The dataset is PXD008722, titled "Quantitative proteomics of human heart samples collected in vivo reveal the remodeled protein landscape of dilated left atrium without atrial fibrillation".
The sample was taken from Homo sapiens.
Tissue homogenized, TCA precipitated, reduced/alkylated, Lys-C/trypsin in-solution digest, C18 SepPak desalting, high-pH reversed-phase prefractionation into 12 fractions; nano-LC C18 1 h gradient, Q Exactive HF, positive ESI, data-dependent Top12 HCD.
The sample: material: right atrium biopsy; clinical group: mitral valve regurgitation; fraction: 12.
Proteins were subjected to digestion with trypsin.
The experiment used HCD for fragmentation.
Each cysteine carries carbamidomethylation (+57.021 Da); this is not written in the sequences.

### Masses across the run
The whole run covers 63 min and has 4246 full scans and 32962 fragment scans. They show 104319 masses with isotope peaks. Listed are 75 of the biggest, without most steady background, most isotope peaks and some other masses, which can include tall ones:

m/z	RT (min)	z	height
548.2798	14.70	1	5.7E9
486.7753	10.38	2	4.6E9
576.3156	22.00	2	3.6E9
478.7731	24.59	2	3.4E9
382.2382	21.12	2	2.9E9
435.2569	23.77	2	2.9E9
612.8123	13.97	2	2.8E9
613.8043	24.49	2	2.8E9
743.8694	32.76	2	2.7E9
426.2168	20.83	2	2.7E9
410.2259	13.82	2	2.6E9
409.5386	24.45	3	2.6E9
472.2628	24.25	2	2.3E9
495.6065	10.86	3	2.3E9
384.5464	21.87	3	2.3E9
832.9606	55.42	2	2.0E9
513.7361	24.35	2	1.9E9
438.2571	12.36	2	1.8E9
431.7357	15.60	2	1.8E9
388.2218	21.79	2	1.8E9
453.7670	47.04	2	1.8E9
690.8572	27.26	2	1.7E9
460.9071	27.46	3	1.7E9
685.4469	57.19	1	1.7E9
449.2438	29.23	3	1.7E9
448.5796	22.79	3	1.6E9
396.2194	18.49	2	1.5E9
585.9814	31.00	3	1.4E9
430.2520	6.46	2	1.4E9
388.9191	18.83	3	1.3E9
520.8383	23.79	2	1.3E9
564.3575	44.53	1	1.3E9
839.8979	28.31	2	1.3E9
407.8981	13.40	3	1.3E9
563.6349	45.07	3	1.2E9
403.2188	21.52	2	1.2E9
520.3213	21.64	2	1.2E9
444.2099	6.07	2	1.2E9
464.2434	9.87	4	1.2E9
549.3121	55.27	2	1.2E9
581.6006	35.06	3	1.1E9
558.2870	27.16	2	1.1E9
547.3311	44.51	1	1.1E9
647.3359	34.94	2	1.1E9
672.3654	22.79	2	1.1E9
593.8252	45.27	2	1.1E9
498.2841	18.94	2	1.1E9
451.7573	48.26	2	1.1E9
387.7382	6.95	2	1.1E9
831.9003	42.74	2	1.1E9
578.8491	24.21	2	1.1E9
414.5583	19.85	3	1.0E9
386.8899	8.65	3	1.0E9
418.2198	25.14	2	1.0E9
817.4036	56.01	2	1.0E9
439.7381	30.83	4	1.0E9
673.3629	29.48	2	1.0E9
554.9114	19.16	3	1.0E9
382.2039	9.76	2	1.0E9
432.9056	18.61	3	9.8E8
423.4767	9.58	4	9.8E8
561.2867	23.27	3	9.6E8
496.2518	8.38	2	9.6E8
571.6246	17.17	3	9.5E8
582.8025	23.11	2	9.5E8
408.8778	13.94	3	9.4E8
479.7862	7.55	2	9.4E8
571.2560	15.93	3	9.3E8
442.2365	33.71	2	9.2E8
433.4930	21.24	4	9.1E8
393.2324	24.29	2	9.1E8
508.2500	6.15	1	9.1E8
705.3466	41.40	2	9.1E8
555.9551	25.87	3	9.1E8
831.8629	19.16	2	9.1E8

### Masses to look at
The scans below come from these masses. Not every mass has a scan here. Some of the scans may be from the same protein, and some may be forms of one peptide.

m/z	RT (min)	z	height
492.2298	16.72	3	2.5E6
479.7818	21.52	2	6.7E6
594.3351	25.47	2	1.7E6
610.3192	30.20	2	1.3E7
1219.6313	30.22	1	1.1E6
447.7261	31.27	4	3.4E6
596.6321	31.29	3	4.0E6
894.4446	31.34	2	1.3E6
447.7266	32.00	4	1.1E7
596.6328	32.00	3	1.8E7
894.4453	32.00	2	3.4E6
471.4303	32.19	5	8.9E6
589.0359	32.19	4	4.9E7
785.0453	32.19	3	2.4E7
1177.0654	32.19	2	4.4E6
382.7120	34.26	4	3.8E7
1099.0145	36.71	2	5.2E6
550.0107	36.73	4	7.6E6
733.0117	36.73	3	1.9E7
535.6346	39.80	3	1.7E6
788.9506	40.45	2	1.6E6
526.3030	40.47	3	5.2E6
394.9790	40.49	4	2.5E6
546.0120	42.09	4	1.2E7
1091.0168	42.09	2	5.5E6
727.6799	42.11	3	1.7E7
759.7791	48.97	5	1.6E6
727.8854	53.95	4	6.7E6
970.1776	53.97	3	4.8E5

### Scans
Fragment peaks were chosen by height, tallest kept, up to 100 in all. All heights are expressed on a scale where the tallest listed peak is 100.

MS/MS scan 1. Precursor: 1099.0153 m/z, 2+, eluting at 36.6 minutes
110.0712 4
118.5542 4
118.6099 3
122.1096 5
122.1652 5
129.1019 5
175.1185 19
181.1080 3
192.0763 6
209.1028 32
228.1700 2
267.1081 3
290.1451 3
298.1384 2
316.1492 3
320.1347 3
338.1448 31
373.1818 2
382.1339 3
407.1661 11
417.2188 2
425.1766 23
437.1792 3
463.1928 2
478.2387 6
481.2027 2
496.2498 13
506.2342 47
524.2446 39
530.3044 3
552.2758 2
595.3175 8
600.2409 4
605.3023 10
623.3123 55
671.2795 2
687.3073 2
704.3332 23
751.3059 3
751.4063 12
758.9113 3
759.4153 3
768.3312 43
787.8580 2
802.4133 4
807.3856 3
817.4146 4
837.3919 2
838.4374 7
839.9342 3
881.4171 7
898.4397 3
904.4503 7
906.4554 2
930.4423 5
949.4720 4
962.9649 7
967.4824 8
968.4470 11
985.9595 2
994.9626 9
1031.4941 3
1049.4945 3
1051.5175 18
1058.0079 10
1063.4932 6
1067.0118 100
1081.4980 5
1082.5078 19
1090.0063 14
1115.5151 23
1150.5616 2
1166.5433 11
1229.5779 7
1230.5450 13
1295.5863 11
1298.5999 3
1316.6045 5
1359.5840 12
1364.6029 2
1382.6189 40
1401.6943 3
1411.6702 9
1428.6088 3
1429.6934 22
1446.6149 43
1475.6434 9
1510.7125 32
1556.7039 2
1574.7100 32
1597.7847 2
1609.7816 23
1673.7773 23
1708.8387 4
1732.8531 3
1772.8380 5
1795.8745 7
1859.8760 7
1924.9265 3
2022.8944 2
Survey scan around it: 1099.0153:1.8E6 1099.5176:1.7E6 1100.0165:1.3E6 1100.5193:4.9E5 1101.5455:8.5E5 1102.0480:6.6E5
Proposed peptide: AHESVVKSEDFSLPAYM[+15.9949]DR [99%]
Annotation: 110.0712 immonium H, 175.1185 y1, 181.1080 a2, 209.1028 b2, 228.1700 internal VK, 267.1081 internal HE, 290.1451 y2, 298.1384 internal ESV-18, 316.1492 internal ESV, 320.1347 b3-18, 338.1448 b3, 373.1818 y3-64, 407.1661 b4-18, 425.1766 b4, 437.1792 y3, 496.2498 a5, 506.2342 b5-18, 524.2446 b5, 595.3175 a6, 600.2409 y4, 605.3023 b6-18, 623.3123 b6, 671.2795 y5, 704.3332 y6-64, 751.3059 y6-17, 751.4063 b7, 768.3312 y6, 787.8580 y13^2+, 817.4146 y7-64, 837.3919 y14^2+, 838.4374 b8, 881.4171 y7, 898.4397 y16-64^2+, 904.4503 y8-64, 930.4423 y16^2+, 949.4720 b9-18, 962.9649 y17-64^2+, 967.4824 b9, 968.4470 y8, 985.9595 y17-18^2+, 994.9626 y17^2+, 1031.4941 y18-64^2+, 1051.5175 y9-64, 1063.4932 y18^2+, 1067.0118 prec-64^2+, 1082.5078 b10, 1090.0063 prec-18^2+, 1115.5151 y9, 1166.5433 y10-64, 1229.5779 b11, 1230.5450 y10, 1295.5863 y11-64, 1298.5999 b12-18, 1316.6045 b12, 1359.5840 y11, 1382.6189 y12-64, 1401.6943 a13, 1411.6702 b13-18, 1428.6088 y12-18, 1429.6934 b13, 1446.6149 y12, 1510.7125 y13-64, 1556.7039 y13-18, 1574.7100 y13, 1597.7847 b15, 1609.7816 y14-64, 1673.7773 y14, 1708.8387 y15-64, 1772.8380 y15, 1795.8745 y16-64, 1859.8760 y16, 1924.9265 y17-64, 2022.8944 b18

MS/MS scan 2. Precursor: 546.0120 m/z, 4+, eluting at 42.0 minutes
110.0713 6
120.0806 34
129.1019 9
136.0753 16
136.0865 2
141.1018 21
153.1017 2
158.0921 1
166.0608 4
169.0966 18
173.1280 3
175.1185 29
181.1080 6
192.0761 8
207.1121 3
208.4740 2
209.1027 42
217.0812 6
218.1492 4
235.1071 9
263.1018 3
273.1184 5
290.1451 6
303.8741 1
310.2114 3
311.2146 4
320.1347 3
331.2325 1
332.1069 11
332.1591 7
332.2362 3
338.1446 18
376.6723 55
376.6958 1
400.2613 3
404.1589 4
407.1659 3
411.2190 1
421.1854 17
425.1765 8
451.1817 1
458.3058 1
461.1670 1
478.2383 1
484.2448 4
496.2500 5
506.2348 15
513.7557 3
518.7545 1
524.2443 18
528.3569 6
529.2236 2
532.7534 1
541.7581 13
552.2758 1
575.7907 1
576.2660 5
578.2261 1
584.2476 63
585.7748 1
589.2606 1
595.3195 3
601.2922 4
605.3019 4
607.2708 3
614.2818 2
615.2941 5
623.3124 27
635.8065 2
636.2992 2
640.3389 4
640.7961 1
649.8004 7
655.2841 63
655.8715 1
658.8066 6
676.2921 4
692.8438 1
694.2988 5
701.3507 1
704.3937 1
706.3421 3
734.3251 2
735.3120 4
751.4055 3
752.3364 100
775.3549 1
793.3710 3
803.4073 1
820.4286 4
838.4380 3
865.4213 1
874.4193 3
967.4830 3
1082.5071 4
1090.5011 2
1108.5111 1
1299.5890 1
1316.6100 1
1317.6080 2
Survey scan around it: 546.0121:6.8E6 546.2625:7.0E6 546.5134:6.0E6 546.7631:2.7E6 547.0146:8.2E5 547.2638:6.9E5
Against scan 1, the neutral mass is about 16.00 Da lighter. Shared peaks include that scan's b6, b7, b8, b9, b10, b12, y1 and y2. Shifted by that mass: scan 1's y3 to 421.1854, y4 to 584.2476, y5 to 655.2841, y6 to 752.3364, y7 to 865.4213.
Proposed peptide: AHESVVKSEDFSLPAYMDR [99%]
Annotation: 110.0713 immonium H, 120.0806 immonium F, 136.0753 immonium Y, 141.1018 internal PA-28, 158.0921 y1-17, 169.0966 internal PA, 175.1185 y1, 181.1080 a2, 207.1121 internal FS-28, 209.1027 b2, 217.0812 internal ES, 235.1071 internal FS, 263.1018 internal DF, 273.1184 y2-17, 290.1451 y2, 320.1347 b3-18, 332.1069 internal SED, 332.1591 internal PAY, 338.1446 b3, 376.6723 y6^2+, 404.1589 y3-17, 407.1659 b4-18, 421.1854 y3, 425.1765 b4, 484.2448 b9^2+, 496.2500 a5, 506.2348 b5-18, 524.2443 b5, 532.7534 b10-18^2+, 541.7581 b10^2+, 578.2261 internal PAYMD, 584.2476 y4, 595.3195 a6, 605.3019 b6-18, 615.2941 b11^2+, 623.3124 b6, 649.8004 b12-18^2+, 655.2841 y5, 658.8066 b12^2+, 706.3421 b13-18^2+, 734.3251 y6-18, 735.3120 y6-17, 751.4055 b7, 752.3364 y6, 820.4286 b8-18, 838.4380 b8, 865.4213 y7, 967.4830 b9, 1082.5071 b10, 1299.5890 b12-17, 1316.6100 b12

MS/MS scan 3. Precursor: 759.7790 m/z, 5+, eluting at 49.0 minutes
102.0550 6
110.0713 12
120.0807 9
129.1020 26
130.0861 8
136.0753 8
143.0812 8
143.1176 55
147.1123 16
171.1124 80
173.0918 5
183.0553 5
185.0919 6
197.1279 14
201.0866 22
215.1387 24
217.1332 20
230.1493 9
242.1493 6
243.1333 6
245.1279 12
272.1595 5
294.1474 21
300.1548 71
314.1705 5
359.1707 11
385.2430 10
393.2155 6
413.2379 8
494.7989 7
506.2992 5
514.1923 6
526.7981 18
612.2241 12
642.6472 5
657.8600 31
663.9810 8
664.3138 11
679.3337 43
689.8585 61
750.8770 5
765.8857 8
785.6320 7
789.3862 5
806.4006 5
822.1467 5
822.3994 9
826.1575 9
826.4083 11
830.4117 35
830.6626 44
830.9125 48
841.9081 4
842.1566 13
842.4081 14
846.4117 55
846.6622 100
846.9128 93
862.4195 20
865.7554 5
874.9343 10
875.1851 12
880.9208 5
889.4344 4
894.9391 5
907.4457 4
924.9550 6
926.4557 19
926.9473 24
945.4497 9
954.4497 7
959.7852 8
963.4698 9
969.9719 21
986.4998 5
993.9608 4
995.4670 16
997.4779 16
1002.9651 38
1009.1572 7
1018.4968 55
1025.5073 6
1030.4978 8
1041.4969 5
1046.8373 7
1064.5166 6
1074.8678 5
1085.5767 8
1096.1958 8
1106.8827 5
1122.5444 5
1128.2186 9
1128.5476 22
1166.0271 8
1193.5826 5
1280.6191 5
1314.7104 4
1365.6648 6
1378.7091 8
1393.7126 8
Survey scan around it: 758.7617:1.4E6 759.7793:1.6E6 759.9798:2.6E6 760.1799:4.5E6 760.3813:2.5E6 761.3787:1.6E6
Proposed peptide: VAEIPFNSTNKYQLSIHETEDPNDNRYLLVM[+15.9949]K [90%]
Annotation: 102.0550 immonium E, 110.0713 immonium H, 120.0807 immonium F, 129.1020 y1-18, 130.0861 y1-17, 136.0753 immonium Y, 143.1176 a2, 147.1123 y1, 171.1124 b2, 230.1493 y2-64, 272.1595 a3, 294.1474 y2, 300.1548 b3, 314.1705 internal AEI, 359.1707 internal PFN, 385.2430 a4, 393.2155 y3, 413.2379 b4, 494.7989 y8-64^2+, 506.2992 y4, 526.7981 y8^2+, 657.8600 y11-64^2+, 663.9810 y16^3+, 664.3138 y16^3+ iso1, 689.8585 y11^2+, 862.4195 y14^2+, 963.4698 y16-64^2+, 995.4670 y16^2+, 1046.8373 y26^3+, 1128.2186 y28^3+, 1128.5476 y28^3+ iso1, 1314.7104 y11-64, 1378.7091 y11

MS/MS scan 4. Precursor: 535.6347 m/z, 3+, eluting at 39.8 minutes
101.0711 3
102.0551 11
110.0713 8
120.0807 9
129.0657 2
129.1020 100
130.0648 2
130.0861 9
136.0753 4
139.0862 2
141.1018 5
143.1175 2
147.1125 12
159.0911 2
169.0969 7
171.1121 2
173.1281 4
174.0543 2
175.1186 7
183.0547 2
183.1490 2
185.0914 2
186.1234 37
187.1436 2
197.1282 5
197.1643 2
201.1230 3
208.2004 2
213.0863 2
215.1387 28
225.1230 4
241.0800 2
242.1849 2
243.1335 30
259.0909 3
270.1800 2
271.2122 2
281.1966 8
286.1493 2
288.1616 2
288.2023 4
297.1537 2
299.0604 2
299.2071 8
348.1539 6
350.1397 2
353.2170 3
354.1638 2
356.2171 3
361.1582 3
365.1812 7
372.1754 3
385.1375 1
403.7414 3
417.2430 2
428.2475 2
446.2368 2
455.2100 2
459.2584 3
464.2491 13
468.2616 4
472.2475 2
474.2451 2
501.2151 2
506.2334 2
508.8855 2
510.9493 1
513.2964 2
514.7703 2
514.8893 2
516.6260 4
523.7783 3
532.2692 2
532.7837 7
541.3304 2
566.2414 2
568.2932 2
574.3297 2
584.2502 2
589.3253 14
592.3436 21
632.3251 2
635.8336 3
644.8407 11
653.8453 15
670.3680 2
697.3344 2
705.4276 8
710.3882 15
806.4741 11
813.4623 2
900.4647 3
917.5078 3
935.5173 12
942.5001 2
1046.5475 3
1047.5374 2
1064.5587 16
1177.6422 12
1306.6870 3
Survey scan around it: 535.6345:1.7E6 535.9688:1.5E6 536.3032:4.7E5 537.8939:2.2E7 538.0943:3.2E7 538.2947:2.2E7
Proposed peptide: GKIELEETIKVW[+31.9898]K [90%]
Annotation: 102.0551 immonium E, 129.1020 y1-18, 130.0861 y1-17, 141.1018 b3-18^2+, 147.1125 y1, 159.0911 immonium W, 169.0969 b2-17, 186.1234 b2, 187.1436 internal TI-28, 197.1282 internal TI-18, 215.1387 internal TI, 225.1230 internal IE-18, 241.0800 internal EE-18, 242.1849 internal KI, 243.1335 internal IE, 259.0909 internal EE, 271.2122 a3, 281.1966 b3-18, 288.1616 y4-17^2+, 299.2071 b3, 348.1539 y2-17, 353.2170 y5^2+, 354.1638 internal ELE-18, 356.2171 internal IEL, 365.1812 y2, 372.1754 internal ELE, 403.7414 y6^2+, 428.2475 b4, 446.2368 y3-18, 459.2584 y7-18^2+, 464.2491 y3, 468.2616 y7^2+, 501.2151 internal ELEE, 516.6260 y12^3+, 523.7783 y8-18^2+, 532.7837 y8^2+, 541.3304 b5, 574.3297 y4-18, 589.3253 y9^2+, 592.3436 y4, 644.8407 y10-18^2+, 653.8453 y10^2+, 705.4276 y5, 710.3882 y11^2+, 806.4741 y6, 900.4647 b8, 917.5078 y7-18, 935.5173 y7, 1046.5475 y8-18, 1047.5374 y8-17, 1064.5587 y8, 1177.6422 y9, 1306.6870 y10

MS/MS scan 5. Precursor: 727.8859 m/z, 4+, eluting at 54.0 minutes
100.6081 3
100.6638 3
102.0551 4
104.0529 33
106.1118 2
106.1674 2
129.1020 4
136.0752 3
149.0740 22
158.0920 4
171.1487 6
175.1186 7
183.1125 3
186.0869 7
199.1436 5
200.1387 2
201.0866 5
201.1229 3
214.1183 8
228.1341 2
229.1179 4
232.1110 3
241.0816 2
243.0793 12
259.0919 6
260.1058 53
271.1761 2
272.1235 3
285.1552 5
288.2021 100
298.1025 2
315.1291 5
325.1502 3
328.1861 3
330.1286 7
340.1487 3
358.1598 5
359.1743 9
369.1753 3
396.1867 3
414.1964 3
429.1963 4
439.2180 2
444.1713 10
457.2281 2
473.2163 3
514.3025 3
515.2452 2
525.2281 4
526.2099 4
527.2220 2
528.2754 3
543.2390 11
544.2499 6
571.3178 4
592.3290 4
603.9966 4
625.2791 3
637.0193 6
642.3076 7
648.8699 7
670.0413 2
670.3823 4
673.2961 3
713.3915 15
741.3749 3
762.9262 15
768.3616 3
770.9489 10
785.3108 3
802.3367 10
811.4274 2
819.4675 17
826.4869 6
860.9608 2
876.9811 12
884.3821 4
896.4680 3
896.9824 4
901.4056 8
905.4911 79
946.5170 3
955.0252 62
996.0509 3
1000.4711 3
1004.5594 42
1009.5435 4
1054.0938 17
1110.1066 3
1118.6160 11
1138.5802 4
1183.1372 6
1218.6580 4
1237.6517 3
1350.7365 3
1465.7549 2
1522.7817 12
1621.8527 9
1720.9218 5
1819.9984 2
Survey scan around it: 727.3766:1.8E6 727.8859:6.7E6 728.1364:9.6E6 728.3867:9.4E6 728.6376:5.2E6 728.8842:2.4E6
Proposed peptide: MQVNAEEVVVGDLVEIKGGDRVPADLR [99%]
Annotation: 102.0551 immonium E, 104.0529 immonium M, 158.0920 y1-17, 171.1487 internal VV-28, 175.1186 y1, 186.0869 internal NA, 199.1436 internal VV, 200.1387 internal QV-28, 201.0866 internal AE, 201.1229 internal EV-28, 214.1183 internal VN, 228.1341 internal QV, 229.1179 internal EV, 232.1110 a2, 241.0816 internal EE-18, 243.0793 b2-17, 259.0919 internal EE, 260.1058 b2, 271.1761 y2-17, 272.1235 internal VGD, 285.1552 internal VNA, 288.2021 y2, 315.1291 internal NAE, 328.1861 internal EVV, 330.1286 internal AEE, 340.1487 internal EEV-18, 358.1598 internal EEV, 359.1743 b3, 414.1964 internal VNAE, 429.1963 internal AEEV, 444.1713 internal NAEE, 457.2281 internal EEVV, 473.2163 b4, 527.2220 b5-17, 544.2499 b5, 571.3178 y5, 592.3290 y11^2+, 603.9966 y17^3+, 637.0193 y18^3+, 648.8699 y12^2+, 670.0413 y19^3+, 670.3823 y6, 673.2961 b6, 713.3915 y13^2+, 762.9262 y14^2+, 785.3108 b7-17, 802.3367 b7, 819.4675 y15^2+, 826.4869 y7, 876.9811 y16^2+, 884.3821 b8-17, 896.9824 y17-17^2+, 901.4056 b8, 905.4911 y17^2+, 946.5170 y18-17^2+, 955.0252 y18^2+, 996.0509 y19-17^2+, 1000.4711 b9, 1004.5594 y19^2+, 1054.0938 y20^2+, 1110.1066 y21-17^2+, 1118.6160 y21^2+, 1183.1372 y22^2+, 1218.6580 y23^2+

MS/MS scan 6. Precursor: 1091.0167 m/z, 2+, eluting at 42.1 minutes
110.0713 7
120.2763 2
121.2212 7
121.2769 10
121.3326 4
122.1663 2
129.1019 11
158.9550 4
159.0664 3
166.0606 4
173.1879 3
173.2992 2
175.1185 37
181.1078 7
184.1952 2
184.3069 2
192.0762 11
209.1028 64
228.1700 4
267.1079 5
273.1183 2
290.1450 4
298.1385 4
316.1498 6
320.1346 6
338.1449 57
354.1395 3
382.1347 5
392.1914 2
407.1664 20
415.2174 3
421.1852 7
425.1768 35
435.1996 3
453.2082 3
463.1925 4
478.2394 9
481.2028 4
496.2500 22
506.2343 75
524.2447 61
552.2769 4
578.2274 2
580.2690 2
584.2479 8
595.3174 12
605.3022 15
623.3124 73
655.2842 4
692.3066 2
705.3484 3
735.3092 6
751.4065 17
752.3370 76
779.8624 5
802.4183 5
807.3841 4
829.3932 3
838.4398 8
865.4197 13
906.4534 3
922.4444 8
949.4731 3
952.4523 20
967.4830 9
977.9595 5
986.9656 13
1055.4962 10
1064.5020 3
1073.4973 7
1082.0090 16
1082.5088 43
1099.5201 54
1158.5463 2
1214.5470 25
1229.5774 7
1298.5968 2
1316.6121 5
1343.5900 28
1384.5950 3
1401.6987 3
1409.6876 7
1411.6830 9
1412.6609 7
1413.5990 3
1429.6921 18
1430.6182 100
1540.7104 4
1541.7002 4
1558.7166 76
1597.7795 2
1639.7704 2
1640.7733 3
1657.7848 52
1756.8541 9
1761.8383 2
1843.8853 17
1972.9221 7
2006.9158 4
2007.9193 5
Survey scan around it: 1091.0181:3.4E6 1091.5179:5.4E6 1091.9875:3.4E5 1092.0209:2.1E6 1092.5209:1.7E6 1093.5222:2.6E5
The same neutral mass as scan 2, in a different charge state and at about the same time. Shared peaks include that scan's b12, y1, y2, y3, y4, y5, y6 and y7.
Proposed peptide: AHESVVKSEDFSLPAYMDR [99%]
Annotation: 110.0713 immonium H, 175.1185 y1, 181.1078 a2, 209.1028 b2, 228.1700 internal VK, 267.1079 internal HE, 273.1183 y2-17, 290.1450 y2, 298.1385 internal ESV-18, 316.1498 internal ESV, 320.1346 b3-18, 338.1449 b3, 354.1395 internal HES, 407.1664 b4-18, 415.2174 internal ESVV, 421.1852 y3, 425.1768 b4, 453.2082 internal HESV, 496.2500 a5, 506.2343 b5-18, 524.2447 b5, 578.2274 internal PAYMD, 584.2479 y4, 595.3174 a6, 605.3022 b6-18, 623.3124 b6, 655.2842 y5, 735.3092 y6-17, 751.4065 b7, 752.3370 y6, 779.8624 y13^2+, 829.3932 y14^2+, 838.4398 b8, 865.4197 y7, 922.4444 y16^2+, 949.4731 b9-18, 952.4523 y8, 967.4830 b9, 977.9595 y17-18^2+, 986.9656 y17^2+, 1055.4962 y18^2+, 1064.5020 b10-18, 1082.0090 prec-18^2+, 1082.5088 b10, 1099.5201 y9, 1214.5470 y10, 1229.5774 b11, 1298.5968 b12-18, 1316.6121 b12, 1343.5900 y11, 1401.6987 a13, 1411.6830 b13-18, 1412.6609 b13-17, 1413.5990 y12-17, 1429.6921 b13, 1430.6182 y12, 1540.7104 y13-18, 1541.7002 y13-17, 1558.7166 y13, 1597.7795 b15, 1639.7704 y14-18, 1640.7733 y14-18 iso1, 1657.7848 y14, 1756.8541 y15, 1843.8853 y16, 1972.9221 y17, 2006.9158 b18, 2007.9193 b18 iso1

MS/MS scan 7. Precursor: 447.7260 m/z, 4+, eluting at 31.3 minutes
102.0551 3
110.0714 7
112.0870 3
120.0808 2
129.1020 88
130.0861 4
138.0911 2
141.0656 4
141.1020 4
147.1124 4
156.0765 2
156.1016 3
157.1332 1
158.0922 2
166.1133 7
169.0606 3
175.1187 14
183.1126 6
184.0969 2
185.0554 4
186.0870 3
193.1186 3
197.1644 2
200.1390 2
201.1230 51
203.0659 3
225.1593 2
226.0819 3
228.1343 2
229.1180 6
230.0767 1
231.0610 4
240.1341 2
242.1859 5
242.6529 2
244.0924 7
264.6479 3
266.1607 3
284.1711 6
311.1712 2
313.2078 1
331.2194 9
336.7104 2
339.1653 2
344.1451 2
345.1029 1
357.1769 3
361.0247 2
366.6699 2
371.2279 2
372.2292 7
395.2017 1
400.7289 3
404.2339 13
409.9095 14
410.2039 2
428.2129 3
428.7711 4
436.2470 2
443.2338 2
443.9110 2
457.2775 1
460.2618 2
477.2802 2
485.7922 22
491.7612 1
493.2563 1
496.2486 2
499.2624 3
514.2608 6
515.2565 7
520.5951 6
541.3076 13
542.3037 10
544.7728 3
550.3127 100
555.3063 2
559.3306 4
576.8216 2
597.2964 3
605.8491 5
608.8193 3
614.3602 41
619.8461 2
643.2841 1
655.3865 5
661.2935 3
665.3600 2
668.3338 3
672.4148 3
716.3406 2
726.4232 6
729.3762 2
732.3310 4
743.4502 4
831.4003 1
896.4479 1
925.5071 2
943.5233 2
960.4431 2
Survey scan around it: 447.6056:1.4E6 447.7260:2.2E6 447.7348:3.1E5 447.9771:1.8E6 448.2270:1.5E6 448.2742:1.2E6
Proposed peptide: DLDDLKKEVAM[+15.9949]TEHK [99%]
Annotation: 102.0551 immonium E, 110.0714 immonium H, 129.1020 y1-18, 130.0861 y1-17, 147.1124 y1, 201.1230 a2, 229.1180 b2, 266.1607 y2-18, 284.1711 y2, 344.1451 b3, 366.6699 y6^2+, 395.2017 y3-18, 443.9110 y11^3+, 496.2486 y4-18, 514.2608 y4, 520.5951 y13^3+, 544.7728 y9^2+, 576.8216 y10-64^2+, 597.2964 y5-64, 608.8193 y10^2+, 643.2841 y5-18, 661.2935 y5, 665.3600 y11^2+, 668.3338 y6-64, 732.3310 y6, 831.4003 y7, 896.4479 y8-64, 960.4431 y8

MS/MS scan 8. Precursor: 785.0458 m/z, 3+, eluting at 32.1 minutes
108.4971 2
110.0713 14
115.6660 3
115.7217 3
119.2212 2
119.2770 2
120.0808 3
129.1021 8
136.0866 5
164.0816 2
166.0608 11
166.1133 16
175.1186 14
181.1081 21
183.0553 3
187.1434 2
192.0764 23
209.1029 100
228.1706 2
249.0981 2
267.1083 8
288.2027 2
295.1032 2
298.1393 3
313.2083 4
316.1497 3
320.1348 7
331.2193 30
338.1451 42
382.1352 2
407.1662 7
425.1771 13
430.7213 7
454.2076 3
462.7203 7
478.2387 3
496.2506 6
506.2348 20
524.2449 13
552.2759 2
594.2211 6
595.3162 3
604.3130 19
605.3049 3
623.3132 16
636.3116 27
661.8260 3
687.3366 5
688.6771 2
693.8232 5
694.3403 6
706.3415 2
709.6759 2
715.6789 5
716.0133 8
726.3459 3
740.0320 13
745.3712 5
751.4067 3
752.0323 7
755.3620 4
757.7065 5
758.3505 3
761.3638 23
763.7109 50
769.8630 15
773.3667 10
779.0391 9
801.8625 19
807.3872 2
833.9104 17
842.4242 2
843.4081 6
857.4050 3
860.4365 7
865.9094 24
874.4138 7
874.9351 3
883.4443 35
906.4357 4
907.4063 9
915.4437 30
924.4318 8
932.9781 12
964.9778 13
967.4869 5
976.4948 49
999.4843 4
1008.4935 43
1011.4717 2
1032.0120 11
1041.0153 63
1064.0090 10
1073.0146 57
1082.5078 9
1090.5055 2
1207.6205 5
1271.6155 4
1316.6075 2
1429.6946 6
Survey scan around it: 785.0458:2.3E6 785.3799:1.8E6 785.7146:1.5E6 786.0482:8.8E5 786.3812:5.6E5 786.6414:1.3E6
Against scan 1, the neutral mass is about 156.10 Da heavier. Recurring here: scan 1's b5, b6, b7, b9, b10, b12, b13 and y1. Shifted by that mass, divided by the ion's charge: that scan's y6 to 924.4318 (y7 here), y9 to 1271.6155 (y10 here), y13^2+ to 865.9094 (y14^2+ here), y14^2+ to 915.4437 (y15^2+ here), y16^2+ to 1008.4935 (y17^2+ here).
Proposed peptide: AHESVVKSEDFSLPAYM[+15.9949]DRR [99%]
Annotation: 110.0713 immonium H, 120.0808 immonium F, 166.1133 y2^2+, 175.1186 y1, 181.1081 a2, 209.1029 b2, 228.1706 internal VK, 249.0981 internal HE-18, 267.1083 internal HE, 298.1393 internal ESV-18, 313.2083 y2-18, 316.1497 internal ESV, 320.1348 b3-18, 331.2193 y2, 338.1451 b3, 407.1662 b4-18, 425.1771 b4, 430.7213 y7-64^2+, 454.2076 y7-17^2+, 462.7203 y7^2+, 496.2506 a5, 506.2348 b5-18, 524.2449 b5, 594.2211 internal PAYM[+15.9949]D, 595.3162 a6, 604.3130 y10-64^2+, 605.3049 b6-18, 623.3132 b6, 636.3116 y10^2+, 661.8260 y11-64^2+, 693.8232 y11^2+, 706.3415 b13-18^2+, 715.6789 y18^3+, 716.0133 y18^3+ iso1, 726.3459 y12-64^2+, 751.4067 b7, 755.3620 b14-17^2+, 758.3505 y12^2+, 761.3638 y19^3+, 763.7109 prec-64^3+, 769.8630 y13-64^2+, 779.0391 prec-18^3+, 801.8625 y13^2+, 833.9104 y14-64^2+, 860.4365 y7-64, 865.9094 y14^2+, 883.4443 y15-64^2+, 907.4063 y7-17, 915.4437 y15^2+, 924.4318 y7, 932.9781 y16-64^2+, 964.9778 y16^2+, 967.4869 b9, 976.4948 y17-64^2+, 999.4843 y17-18^2+, 1008.4935 y17^2+, 1041.0153 y18-64^2+, 1064.0090 y18-18^2+, 1073.0146 y18^2+, 1082.5078 b10, 1207.6205 y10-64, 1271.6155 y10, 1316.6075 b12, 1429.6946 b13

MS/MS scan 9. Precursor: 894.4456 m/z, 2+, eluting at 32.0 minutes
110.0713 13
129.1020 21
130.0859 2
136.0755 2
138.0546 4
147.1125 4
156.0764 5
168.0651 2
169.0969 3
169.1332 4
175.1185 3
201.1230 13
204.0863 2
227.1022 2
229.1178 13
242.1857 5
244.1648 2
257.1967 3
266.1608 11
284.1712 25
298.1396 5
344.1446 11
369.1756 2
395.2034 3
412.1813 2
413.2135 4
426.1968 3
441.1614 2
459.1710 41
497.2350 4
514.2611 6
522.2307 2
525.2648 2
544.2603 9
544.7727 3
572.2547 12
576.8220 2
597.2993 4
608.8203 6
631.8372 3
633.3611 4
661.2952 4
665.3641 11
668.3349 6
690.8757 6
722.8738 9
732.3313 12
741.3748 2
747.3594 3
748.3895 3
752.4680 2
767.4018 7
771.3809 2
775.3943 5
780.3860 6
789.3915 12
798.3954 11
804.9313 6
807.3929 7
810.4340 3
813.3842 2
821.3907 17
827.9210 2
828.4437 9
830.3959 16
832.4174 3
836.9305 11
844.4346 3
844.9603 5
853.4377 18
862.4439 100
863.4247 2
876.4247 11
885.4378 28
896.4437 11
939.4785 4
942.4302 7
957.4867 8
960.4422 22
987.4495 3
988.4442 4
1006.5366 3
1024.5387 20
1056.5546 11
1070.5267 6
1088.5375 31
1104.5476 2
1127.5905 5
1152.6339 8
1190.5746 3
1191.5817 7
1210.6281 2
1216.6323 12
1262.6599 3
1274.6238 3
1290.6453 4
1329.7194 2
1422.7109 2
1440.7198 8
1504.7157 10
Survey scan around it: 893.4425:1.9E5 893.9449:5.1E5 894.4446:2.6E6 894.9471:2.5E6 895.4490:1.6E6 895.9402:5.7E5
Same neutral mass as scan 7, at another charge. Recurring here: that scan's y2, y4, y5, y6, y8, y9^2+, y10^2+ and y11^2+.
Proposed peptide: DLDDLKKEVAM[+15.9949]TEHK [99%]
Annotation: 110.0713 immonium H, 129.1020 y1-18, 130.0859 y1-17, 147.1125 y1, 201.1230 a2, 229.1178 b2, 242.1857 internal LK, 257.1967 internal KK, 266.1608 y2-18, 284.1712 y2, 344.1446 b3, 395.2034 y3-18, 413.2135 y3, 441.1614 b4-18, 459.1710 b4, 497.2350 y4-17, 514.2611 y4, 544.2603 a5, 544.7727 y9^2+, 572.2547 b5, 576.8220 y10-64^2+, 597.2993 y5-64, 608.8203 y10^2+, 633.3611 y11-64^2+, 661.2952 y5, 665.3641 y11^2+, 668.3349 y6-64, 690.8757 y12-64^2+, 722.8738 y12^2+, 732.3313 y6, 748.3895 y13-64^2+, 767.4018 y7-64, 771.3809 y13-18^2+, 780.3860 y13^2+, 804.9313 y14-64^2+, 810.4340 b7-18, 813.3842 y7-18, 821.3907 b14^2+, 827.9210 y14-18^2+, 828.4437 b7, 836.9305 y14^2+, 862.4439 prec-64^2+, 885.4378 prec-18^2+, 896.4437 y8-64, 939.4785 b8-18, 942.4302 y8-18, 957.4867 b8, 960.4422 y8, 1024.5387 y9-64, 1056.5546 b9, 1070.5267 y9-18, 1088.5375 y9, 1127.5905 b10, 1152.6339 y10-64, 1210.6281 b11-64, 1216.6323 y10, 1274.6238 b11, 1329.7194 y11, 1440.7198 b13-64, 1504.7157 b13

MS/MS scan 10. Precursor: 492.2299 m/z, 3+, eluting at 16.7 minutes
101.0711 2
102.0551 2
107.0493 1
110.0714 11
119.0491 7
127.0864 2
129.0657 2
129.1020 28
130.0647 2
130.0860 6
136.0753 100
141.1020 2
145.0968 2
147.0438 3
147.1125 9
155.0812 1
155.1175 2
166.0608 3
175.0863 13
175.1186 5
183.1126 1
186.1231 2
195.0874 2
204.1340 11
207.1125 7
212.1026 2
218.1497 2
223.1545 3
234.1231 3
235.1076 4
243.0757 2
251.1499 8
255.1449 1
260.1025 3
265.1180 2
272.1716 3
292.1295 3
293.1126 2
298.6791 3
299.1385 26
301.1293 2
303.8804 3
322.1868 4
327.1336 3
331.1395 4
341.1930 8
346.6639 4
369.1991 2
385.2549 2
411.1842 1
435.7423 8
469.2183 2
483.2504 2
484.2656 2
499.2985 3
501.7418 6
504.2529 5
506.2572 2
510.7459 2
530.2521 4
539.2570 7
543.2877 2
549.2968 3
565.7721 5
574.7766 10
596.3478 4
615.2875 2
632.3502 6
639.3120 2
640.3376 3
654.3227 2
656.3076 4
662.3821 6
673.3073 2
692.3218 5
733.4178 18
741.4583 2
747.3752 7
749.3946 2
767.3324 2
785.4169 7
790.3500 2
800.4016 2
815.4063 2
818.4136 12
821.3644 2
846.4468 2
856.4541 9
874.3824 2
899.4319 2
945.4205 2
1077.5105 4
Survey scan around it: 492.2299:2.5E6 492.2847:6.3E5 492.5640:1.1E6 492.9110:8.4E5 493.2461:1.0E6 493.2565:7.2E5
Proposed peptide: YYAGW[+15.9949]ADKYHGK [90%]
Annotation: 101.0711 internal AG-28, 110.0714 immonium H, 129.0657 internal AG, 129.1020 y1-18, 130.0860 y1-17, 136.0753 immonium Y, 147.1125 y1, 186.1231 y2-18, 195.0874 internal HG, 204.1340 y2, 207.1125 internal YA-28, 235.1076 internal YA, 260.1025 internal GW[+15.9949], 292.1295 internal YAG, 299.1385 a2, 301.1293 internal YH, 327.1336 b2, 331.1395 internal AGW[+15.9949], 341.1930 y3, 501.7418 y8-18^2+, 504.2529 y4, 510.7459 y8^2+, 530.2521 y9-18^2+, 539.2570 y9^2+, 565.7721 y10-18^2+, 574.7766 y10^2+, 632.3502 y5, 656.3076 y11^2+, 747.3752 y6, 800.4016 y7-18, 818.4136 y7, 1077.5105 y9

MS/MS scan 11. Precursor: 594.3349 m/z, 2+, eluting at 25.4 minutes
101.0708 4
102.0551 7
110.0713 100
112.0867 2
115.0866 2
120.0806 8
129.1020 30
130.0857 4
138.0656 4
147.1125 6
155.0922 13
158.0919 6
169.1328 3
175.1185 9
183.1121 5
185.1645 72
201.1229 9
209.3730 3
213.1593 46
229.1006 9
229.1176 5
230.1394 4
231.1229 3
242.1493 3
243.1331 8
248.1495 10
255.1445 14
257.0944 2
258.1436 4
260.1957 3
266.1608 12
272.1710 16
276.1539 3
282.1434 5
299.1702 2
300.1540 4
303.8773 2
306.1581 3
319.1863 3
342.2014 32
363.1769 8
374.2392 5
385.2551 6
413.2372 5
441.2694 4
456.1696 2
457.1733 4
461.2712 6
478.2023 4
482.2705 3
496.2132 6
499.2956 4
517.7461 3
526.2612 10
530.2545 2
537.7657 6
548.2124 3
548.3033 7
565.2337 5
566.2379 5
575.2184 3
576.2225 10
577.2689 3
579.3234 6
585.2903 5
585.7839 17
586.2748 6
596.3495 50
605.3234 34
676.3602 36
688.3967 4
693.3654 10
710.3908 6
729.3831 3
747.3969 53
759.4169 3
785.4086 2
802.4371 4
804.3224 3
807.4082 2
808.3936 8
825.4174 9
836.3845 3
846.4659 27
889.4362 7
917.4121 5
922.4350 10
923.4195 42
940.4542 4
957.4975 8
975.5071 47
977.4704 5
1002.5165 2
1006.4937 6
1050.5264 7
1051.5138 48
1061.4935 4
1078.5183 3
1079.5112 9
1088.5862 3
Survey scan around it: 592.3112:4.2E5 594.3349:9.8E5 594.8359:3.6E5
Proposed peptide: VIQ[+0.9840]VAAGSSNLK [99%]
Annotation: 129.1020 y1-18, 130.0857 y1-17, 147.1125 y1, 185.1645 a2, 213.1593 b2, 242.1493 internal VAA, 260.1957 y2, 299.1702 internal VAAG, 300.1540 internal Q[+0.9840]VA, 342.2014 b3, 374.2392 y3, 413.2372 internal IQ[+0.9840]VA, 441.2694 b4, 461.2712 y4, 548.3033 y5, 605.3234 y6, 676.3602 y7, 729.3831 y8-18, 747.3969 y8, 846.4659 y9, 957.4975 y10-18, 975.5071 y10, 1088.5862 y11

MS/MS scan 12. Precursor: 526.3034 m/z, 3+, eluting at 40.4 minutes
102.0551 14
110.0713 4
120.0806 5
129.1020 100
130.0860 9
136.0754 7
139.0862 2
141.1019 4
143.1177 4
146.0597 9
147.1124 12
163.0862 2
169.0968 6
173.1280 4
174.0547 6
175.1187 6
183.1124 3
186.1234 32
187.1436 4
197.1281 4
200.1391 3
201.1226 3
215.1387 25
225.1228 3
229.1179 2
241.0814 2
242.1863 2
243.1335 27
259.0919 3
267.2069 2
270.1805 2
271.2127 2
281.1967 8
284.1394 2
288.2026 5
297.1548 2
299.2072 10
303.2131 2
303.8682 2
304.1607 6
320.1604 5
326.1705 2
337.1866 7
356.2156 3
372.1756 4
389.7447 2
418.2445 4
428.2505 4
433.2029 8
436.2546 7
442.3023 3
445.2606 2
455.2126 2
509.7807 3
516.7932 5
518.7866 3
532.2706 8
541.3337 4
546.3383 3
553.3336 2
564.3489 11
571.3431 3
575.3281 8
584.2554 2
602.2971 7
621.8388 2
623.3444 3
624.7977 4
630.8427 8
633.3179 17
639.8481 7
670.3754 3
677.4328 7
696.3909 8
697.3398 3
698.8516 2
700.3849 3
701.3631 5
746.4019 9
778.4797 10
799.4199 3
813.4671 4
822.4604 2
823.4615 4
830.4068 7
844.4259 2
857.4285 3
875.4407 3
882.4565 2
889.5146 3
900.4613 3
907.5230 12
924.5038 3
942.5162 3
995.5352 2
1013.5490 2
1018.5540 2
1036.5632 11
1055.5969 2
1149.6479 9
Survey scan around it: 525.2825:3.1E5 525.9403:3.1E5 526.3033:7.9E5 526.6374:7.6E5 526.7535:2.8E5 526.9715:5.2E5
Compared with scan 4, the neutral mass is about 27.99 Da lighter. The peaks in common include that scan's b2, b3, b4, b5, b8 and y1. Moved by the same mass: that scan's y2 to 337.1866, y3 to 436.2546, y4 to 564.3489, y5 to 677.4328, y6 to 778.4797.
Proposed peptide: GKIELEETIKVW[+3.9949]K [90%]
Annotation: 102.0551 immonium E, 129.1020 y1-18, 130.0860 y1-17, 141.1019 b3-18^2+, 147.1124 y1, 169.0968 y2^2+, 186.1234 b2, 271.2127 a3, 281.1967 b3-18, 299.2072 b3, 320.1604 y2-17, 337.1866 y2, 356.2156 internal IEL, 372.1756 internal ELE, 389.7447 y6^2+, 418.2445 y3-18, 428.2505 b4, 436.2546 y3, 442.3023 internal TIKV, 445.2606 y7-18^2+, 509.7807 y8-18^2+, 518.7866 y8^2+, 541.3337 b5, 546.3383 y4-18, 564.3489 y4, 575.3281 y9^2+, 630.8427 y10-18^2+, 639.8481 y10^2+, 670.3754 b6, 677.4328 y5, 696.3909 y11^2+, 778.4797 y6, 799.4199 b7, 882.4565 b8-18, 889.5146 y7-18, 900.4613 b8, 907.5230 y7, 995.5352 b9-18, 1013.5490 b9, 1018.5540 y8-18, 1036.5632 y8, 1149.6479 y9

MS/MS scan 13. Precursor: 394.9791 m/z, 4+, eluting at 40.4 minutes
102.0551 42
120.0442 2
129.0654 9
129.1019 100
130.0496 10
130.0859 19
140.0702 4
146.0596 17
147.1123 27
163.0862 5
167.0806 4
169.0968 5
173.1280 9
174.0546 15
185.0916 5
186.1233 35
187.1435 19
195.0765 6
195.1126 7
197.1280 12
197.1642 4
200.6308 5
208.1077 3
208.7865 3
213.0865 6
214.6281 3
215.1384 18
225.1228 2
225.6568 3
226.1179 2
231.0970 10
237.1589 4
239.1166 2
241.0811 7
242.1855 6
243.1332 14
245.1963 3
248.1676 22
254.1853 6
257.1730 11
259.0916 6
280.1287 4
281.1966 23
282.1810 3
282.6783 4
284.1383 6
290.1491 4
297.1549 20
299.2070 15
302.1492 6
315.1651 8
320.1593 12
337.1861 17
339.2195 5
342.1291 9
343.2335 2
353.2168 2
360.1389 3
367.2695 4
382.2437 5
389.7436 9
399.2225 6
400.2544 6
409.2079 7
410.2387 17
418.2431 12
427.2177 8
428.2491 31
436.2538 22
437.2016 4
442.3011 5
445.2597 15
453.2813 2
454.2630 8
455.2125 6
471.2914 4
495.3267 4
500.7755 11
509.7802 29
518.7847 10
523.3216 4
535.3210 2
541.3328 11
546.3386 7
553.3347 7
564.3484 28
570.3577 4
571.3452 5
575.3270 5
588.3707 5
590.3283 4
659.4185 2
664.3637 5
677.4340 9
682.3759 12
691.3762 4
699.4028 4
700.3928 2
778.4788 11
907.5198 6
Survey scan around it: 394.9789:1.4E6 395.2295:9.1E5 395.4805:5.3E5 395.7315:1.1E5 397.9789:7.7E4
The same neutral mass as scan 12, at another charge and at about the same time. Shared peaks include scan 12's y3, y4, y5, y6, y6^2+, y7, y8^2+ and y9^2+.
Proposed peptide: GKIELEETIKVW[+3.9949]K [90%]
Annotation: 102.0551 immonium E, 129.1019 y1-18, 130.0859 y1-17, 147.1123 y1, 169.0968 y2^2+, 186.1233 b2, 214.6281 b4^2+, 281.1966 b3-18, 282.1810 b3-17, 282.6783 y4^2+, 299.2070 b3, 320.1593 y2-17, 337.1861 y2, 339.2195 y5^2+, 342.1291 internal EET-18, 343.2335 internal TIK, 360.1389 internal EET, 389.7436 y6^2+, 400.2544 a4, 410.2387 b4-18, 418.2431 y3-18, 428.2491 b4, 436.2538 y3, 442.3011 internal TIKV, 445.2597 y7-18^2+, 454.2630 y7^2+, 509.7802 y8-18^2+, 518.7847 y8^2+, 523.3216 b5-18, 541.3328 b5, 546.3386 y4-18, 564.3484 y4, 575.3270 y9^2+, 677.4340 y5, 778.4788 y6, 907.5198 y7

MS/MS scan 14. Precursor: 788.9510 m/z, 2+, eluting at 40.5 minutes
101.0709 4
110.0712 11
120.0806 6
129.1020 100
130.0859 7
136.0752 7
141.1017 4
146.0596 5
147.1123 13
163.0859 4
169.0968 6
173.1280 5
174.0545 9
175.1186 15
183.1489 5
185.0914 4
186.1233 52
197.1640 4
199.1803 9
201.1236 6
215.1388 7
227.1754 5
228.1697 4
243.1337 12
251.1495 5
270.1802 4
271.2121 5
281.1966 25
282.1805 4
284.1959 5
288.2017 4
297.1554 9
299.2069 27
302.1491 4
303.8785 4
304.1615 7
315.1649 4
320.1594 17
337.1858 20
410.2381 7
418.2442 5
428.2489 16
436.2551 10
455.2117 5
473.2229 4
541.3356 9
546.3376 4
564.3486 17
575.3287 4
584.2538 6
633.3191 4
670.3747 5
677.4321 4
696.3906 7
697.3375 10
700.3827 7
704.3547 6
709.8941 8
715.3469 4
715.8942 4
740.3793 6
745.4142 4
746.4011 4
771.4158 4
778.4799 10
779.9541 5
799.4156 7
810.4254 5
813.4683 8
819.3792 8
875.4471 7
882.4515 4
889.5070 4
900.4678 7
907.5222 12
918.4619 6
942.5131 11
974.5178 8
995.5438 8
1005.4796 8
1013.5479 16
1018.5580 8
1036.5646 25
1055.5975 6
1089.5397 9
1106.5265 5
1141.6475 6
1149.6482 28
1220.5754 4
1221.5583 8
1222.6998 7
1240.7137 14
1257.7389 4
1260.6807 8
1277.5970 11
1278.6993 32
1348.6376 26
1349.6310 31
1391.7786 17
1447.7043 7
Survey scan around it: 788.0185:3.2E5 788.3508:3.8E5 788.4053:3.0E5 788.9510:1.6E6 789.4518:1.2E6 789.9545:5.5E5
Same neutral mass as scan 13, at another charge and at about the same time. The peaks in common include scan 13's y1, y2, y3, y4, y5, y6, y7 and y9^2+.
Proposed peptide: GKIELEETIKVW[+3.9949]K [90%]
Annotation: 129.1020 y1-18, 130.0859 y1-17, 147.1123 y1, 169.0968 b2-17, 186.1233 b2, 215.1388 internal TI, 228.1697 internal KV, 243.1337 internal IE, 271.2121 a3, 281.1966 b3-18, 282.1805 b3-17, 299.2069 b3, 320.1594 y2-17, 337.1858 y2, 410.2381 b4-18, 418.2442 y3-18, 428.2489 b4, 436.2551 y3, 473.2229 internal LEET, 541.3356 b5, 546.3376 y4-18, 564.3486 y4, 575.3287 y9^2+, 670.3747 b6, 677.4321 y5, 696.3906 y11^2+, 715.8942 b12^2+, 778.4799 y6, 799.4156 b7, 882.4515 b8-18, 889.5070 y7-18, 900.4678 b8, 907.5222 y7, 995.5438 b9-18, 1013.5479 b9, 1018.5580 y8-18, 1036.5646 y8, 1141.6475 b10, 1149.6482 y9, 1222.6998 b11-18, 1240.7137 b11, 1260.6807 y10-18, 1278.6993 y10, 1391.7786 y11

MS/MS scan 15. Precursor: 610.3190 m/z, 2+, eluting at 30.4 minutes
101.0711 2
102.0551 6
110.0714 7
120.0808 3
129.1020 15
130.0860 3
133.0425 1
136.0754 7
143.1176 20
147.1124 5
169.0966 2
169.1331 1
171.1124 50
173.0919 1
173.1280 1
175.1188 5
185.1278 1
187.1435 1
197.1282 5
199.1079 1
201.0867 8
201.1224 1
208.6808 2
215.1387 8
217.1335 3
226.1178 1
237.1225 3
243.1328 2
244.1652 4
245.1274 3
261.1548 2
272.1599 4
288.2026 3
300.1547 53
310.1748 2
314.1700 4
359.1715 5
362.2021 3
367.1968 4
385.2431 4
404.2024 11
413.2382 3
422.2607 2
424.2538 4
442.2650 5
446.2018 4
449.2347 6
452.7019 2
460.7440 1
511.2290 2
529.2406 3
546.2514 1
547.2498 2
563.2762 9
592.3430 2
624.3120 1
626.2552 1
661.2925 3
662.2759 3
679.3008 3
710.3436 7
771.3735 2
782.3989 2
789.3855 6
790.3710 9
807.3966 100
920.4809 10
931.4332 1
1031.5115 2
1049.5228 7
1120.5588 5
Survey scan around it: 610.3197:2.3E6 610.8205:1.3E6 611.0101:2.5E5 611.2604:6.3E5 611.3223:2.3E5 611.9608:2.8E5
Against scan 3, this peptide measures about 2575.24 Da lighter. Shared peaks include that scan's b2, b3, b4 and y1.
Proposed peptide: VAEIPFNSTNK [99%]
Annotation: 102.0551 immonium E, 120.0808 immonium F, 129.1020 y1-18, 130.0860 y1-17, 143.1176 a2, 147.1124 y1, 171.1124 b2, 173.0919 internal AE-28, 201.0867 internal AE, 215.1387 internal EI-28, 217.1335 internal PF-28, 243.1328 internal EI, 245.1274 internal PF, 261.1548 y2, 272.1599 a3, 300.1547 b3, 314.1700 internal AEI, 359.1715 internal PFN, 362.2021 y3, 385.2431 a4, 404.2024 y7^2+, 413.2382 b4, 446.2018 internal PFNS, 449.2347 y4, 460.7440 y8^2+, 546.2514 y5-17, 547.2498 internal PFNST, 563.2762 y5, 661.2925 internal PFNSTN, 710.3436 y6, 789.3855 y7-18, 790.3710 y7-17, 807.3966 y7, 920.4809 y8, 1031.5115 y9-18, 1049.5228 y9, 1120.5588 y10

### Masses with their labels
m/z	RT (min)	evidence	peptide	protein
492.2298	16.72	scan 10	YYAGW[+15.9949]ADKYHGK	ALDH2
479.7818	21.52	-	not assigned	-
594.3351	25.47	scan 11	VIQ[+0.9840]VAAGSSNLK	ALDH2
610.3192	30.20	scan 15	VAEIPFNSTNK	ATP1A3 (or a close relative)
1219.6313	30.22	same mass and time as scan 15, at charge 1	VAEIPFNSTNK	ATP1A3 (or a close relative)
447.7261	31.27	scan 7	DLDDLKKEVAM[+15.9949]TEHK	ATP1A3
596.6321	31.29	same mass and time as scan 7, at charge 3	DLDDLKKEVAM[+15.9949]TEHK	ATP1A3
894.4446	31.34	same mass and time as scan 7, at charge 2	DLDDLKKEVAM[+15.9949]TEHK	ATP1A3
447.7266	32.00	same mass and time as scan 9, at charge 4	DLDDLKKEVAM[+15.9949]TEHK	ATP1A3
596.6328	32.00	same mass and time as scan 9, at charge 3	DLDDLKKEVAM[+15.9949]TEHK	ATP1A3
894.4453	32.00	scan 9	DLDDLKKEVAM[+15.9949]TEHK	ATP1A3
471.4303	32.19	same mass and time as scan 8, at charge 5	AHESVVKSEDFSLPAYM[+15.9949]DRR	COX4I1
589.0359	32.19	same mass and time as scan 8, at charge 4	AHESVVKSEDFSLPAYM[+15.9949]DRR	COX4I1
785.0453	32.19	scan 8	AHESVVKSEDFSLPAYM[+15.9949]DRR	COX4I1
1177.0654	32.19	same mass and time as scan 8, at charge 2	AHESVVKSEDFSLPAYM[+15.9949]DRR	COX4I1
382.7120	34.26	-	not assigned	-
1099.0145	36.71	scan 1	AHESVVKSEDFSLPAYM[+15.9949]DR	COX4I1
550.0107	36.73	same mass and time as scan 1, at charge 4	AHESVVKSEDFSLPAYM[+15.9949]DR	COX4I1
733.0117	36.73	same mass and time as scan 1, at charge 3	AHESVVKSEDFSLPAYM[+15.9949]DR	COX4I1
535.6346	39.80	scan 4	GKIELEETIKVW[+31.9898]K	NDUFA6
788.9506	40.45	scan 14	GKIELEETIKVW[+3.9949]K	NDUFA6
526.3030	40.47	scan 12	GKIELEETIKVW[+3.9949]K	NDUFA6
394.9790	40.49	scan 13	GKIELEETIKVW[+3.9949]K	NDUFA6
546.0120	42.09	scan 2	AHESVVKSEDFSLPAYMDR	COX4I1
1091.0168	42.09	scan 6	AHESVVKSEDFSLPAYMDR	COX4I1
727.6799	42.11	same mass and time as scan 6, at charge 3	AHESVVKSEDFSLPAYMDR	COX4I1
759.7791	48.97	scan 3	VAEIPFNSTNKYQLSIHETEDPNDNRYLLVM[+15.9949]K	ATP1A3
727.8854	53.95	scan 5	MQVNAEEVVVGDLVEIKGGDRVPADLR	ATP1A3
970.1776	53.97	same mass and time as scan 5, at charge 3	MQVNAEEVVVGDLVEIKGGDRVPADLR	ATP1A3

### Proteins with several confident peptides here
- Scans 1, 2, 6 and 8: 2 peptides of Cytochrome c oxidase subunit 4 isoform 1, mitochondrial (COX4I1, P13073). These scans cover residues 23-42 of its 169 residues.
- Scans 3, 5, 7, 9 and 15: 4 peptides of Sodium/potassium-transporting ATPase subunit alpha-3 (ATP1A3, P13637). These scans cover residues 21-35, 168-194 and 467-498 of its 1013 residues. 1 of the peptides could also come from a close relative.
- Scans 10 and 11: 2 peptides of Aldehyde dehydrogenase, mitochondrial (ALDH2, P05091). These scans cover residues 148-159 and 269-280 of its 517 residues.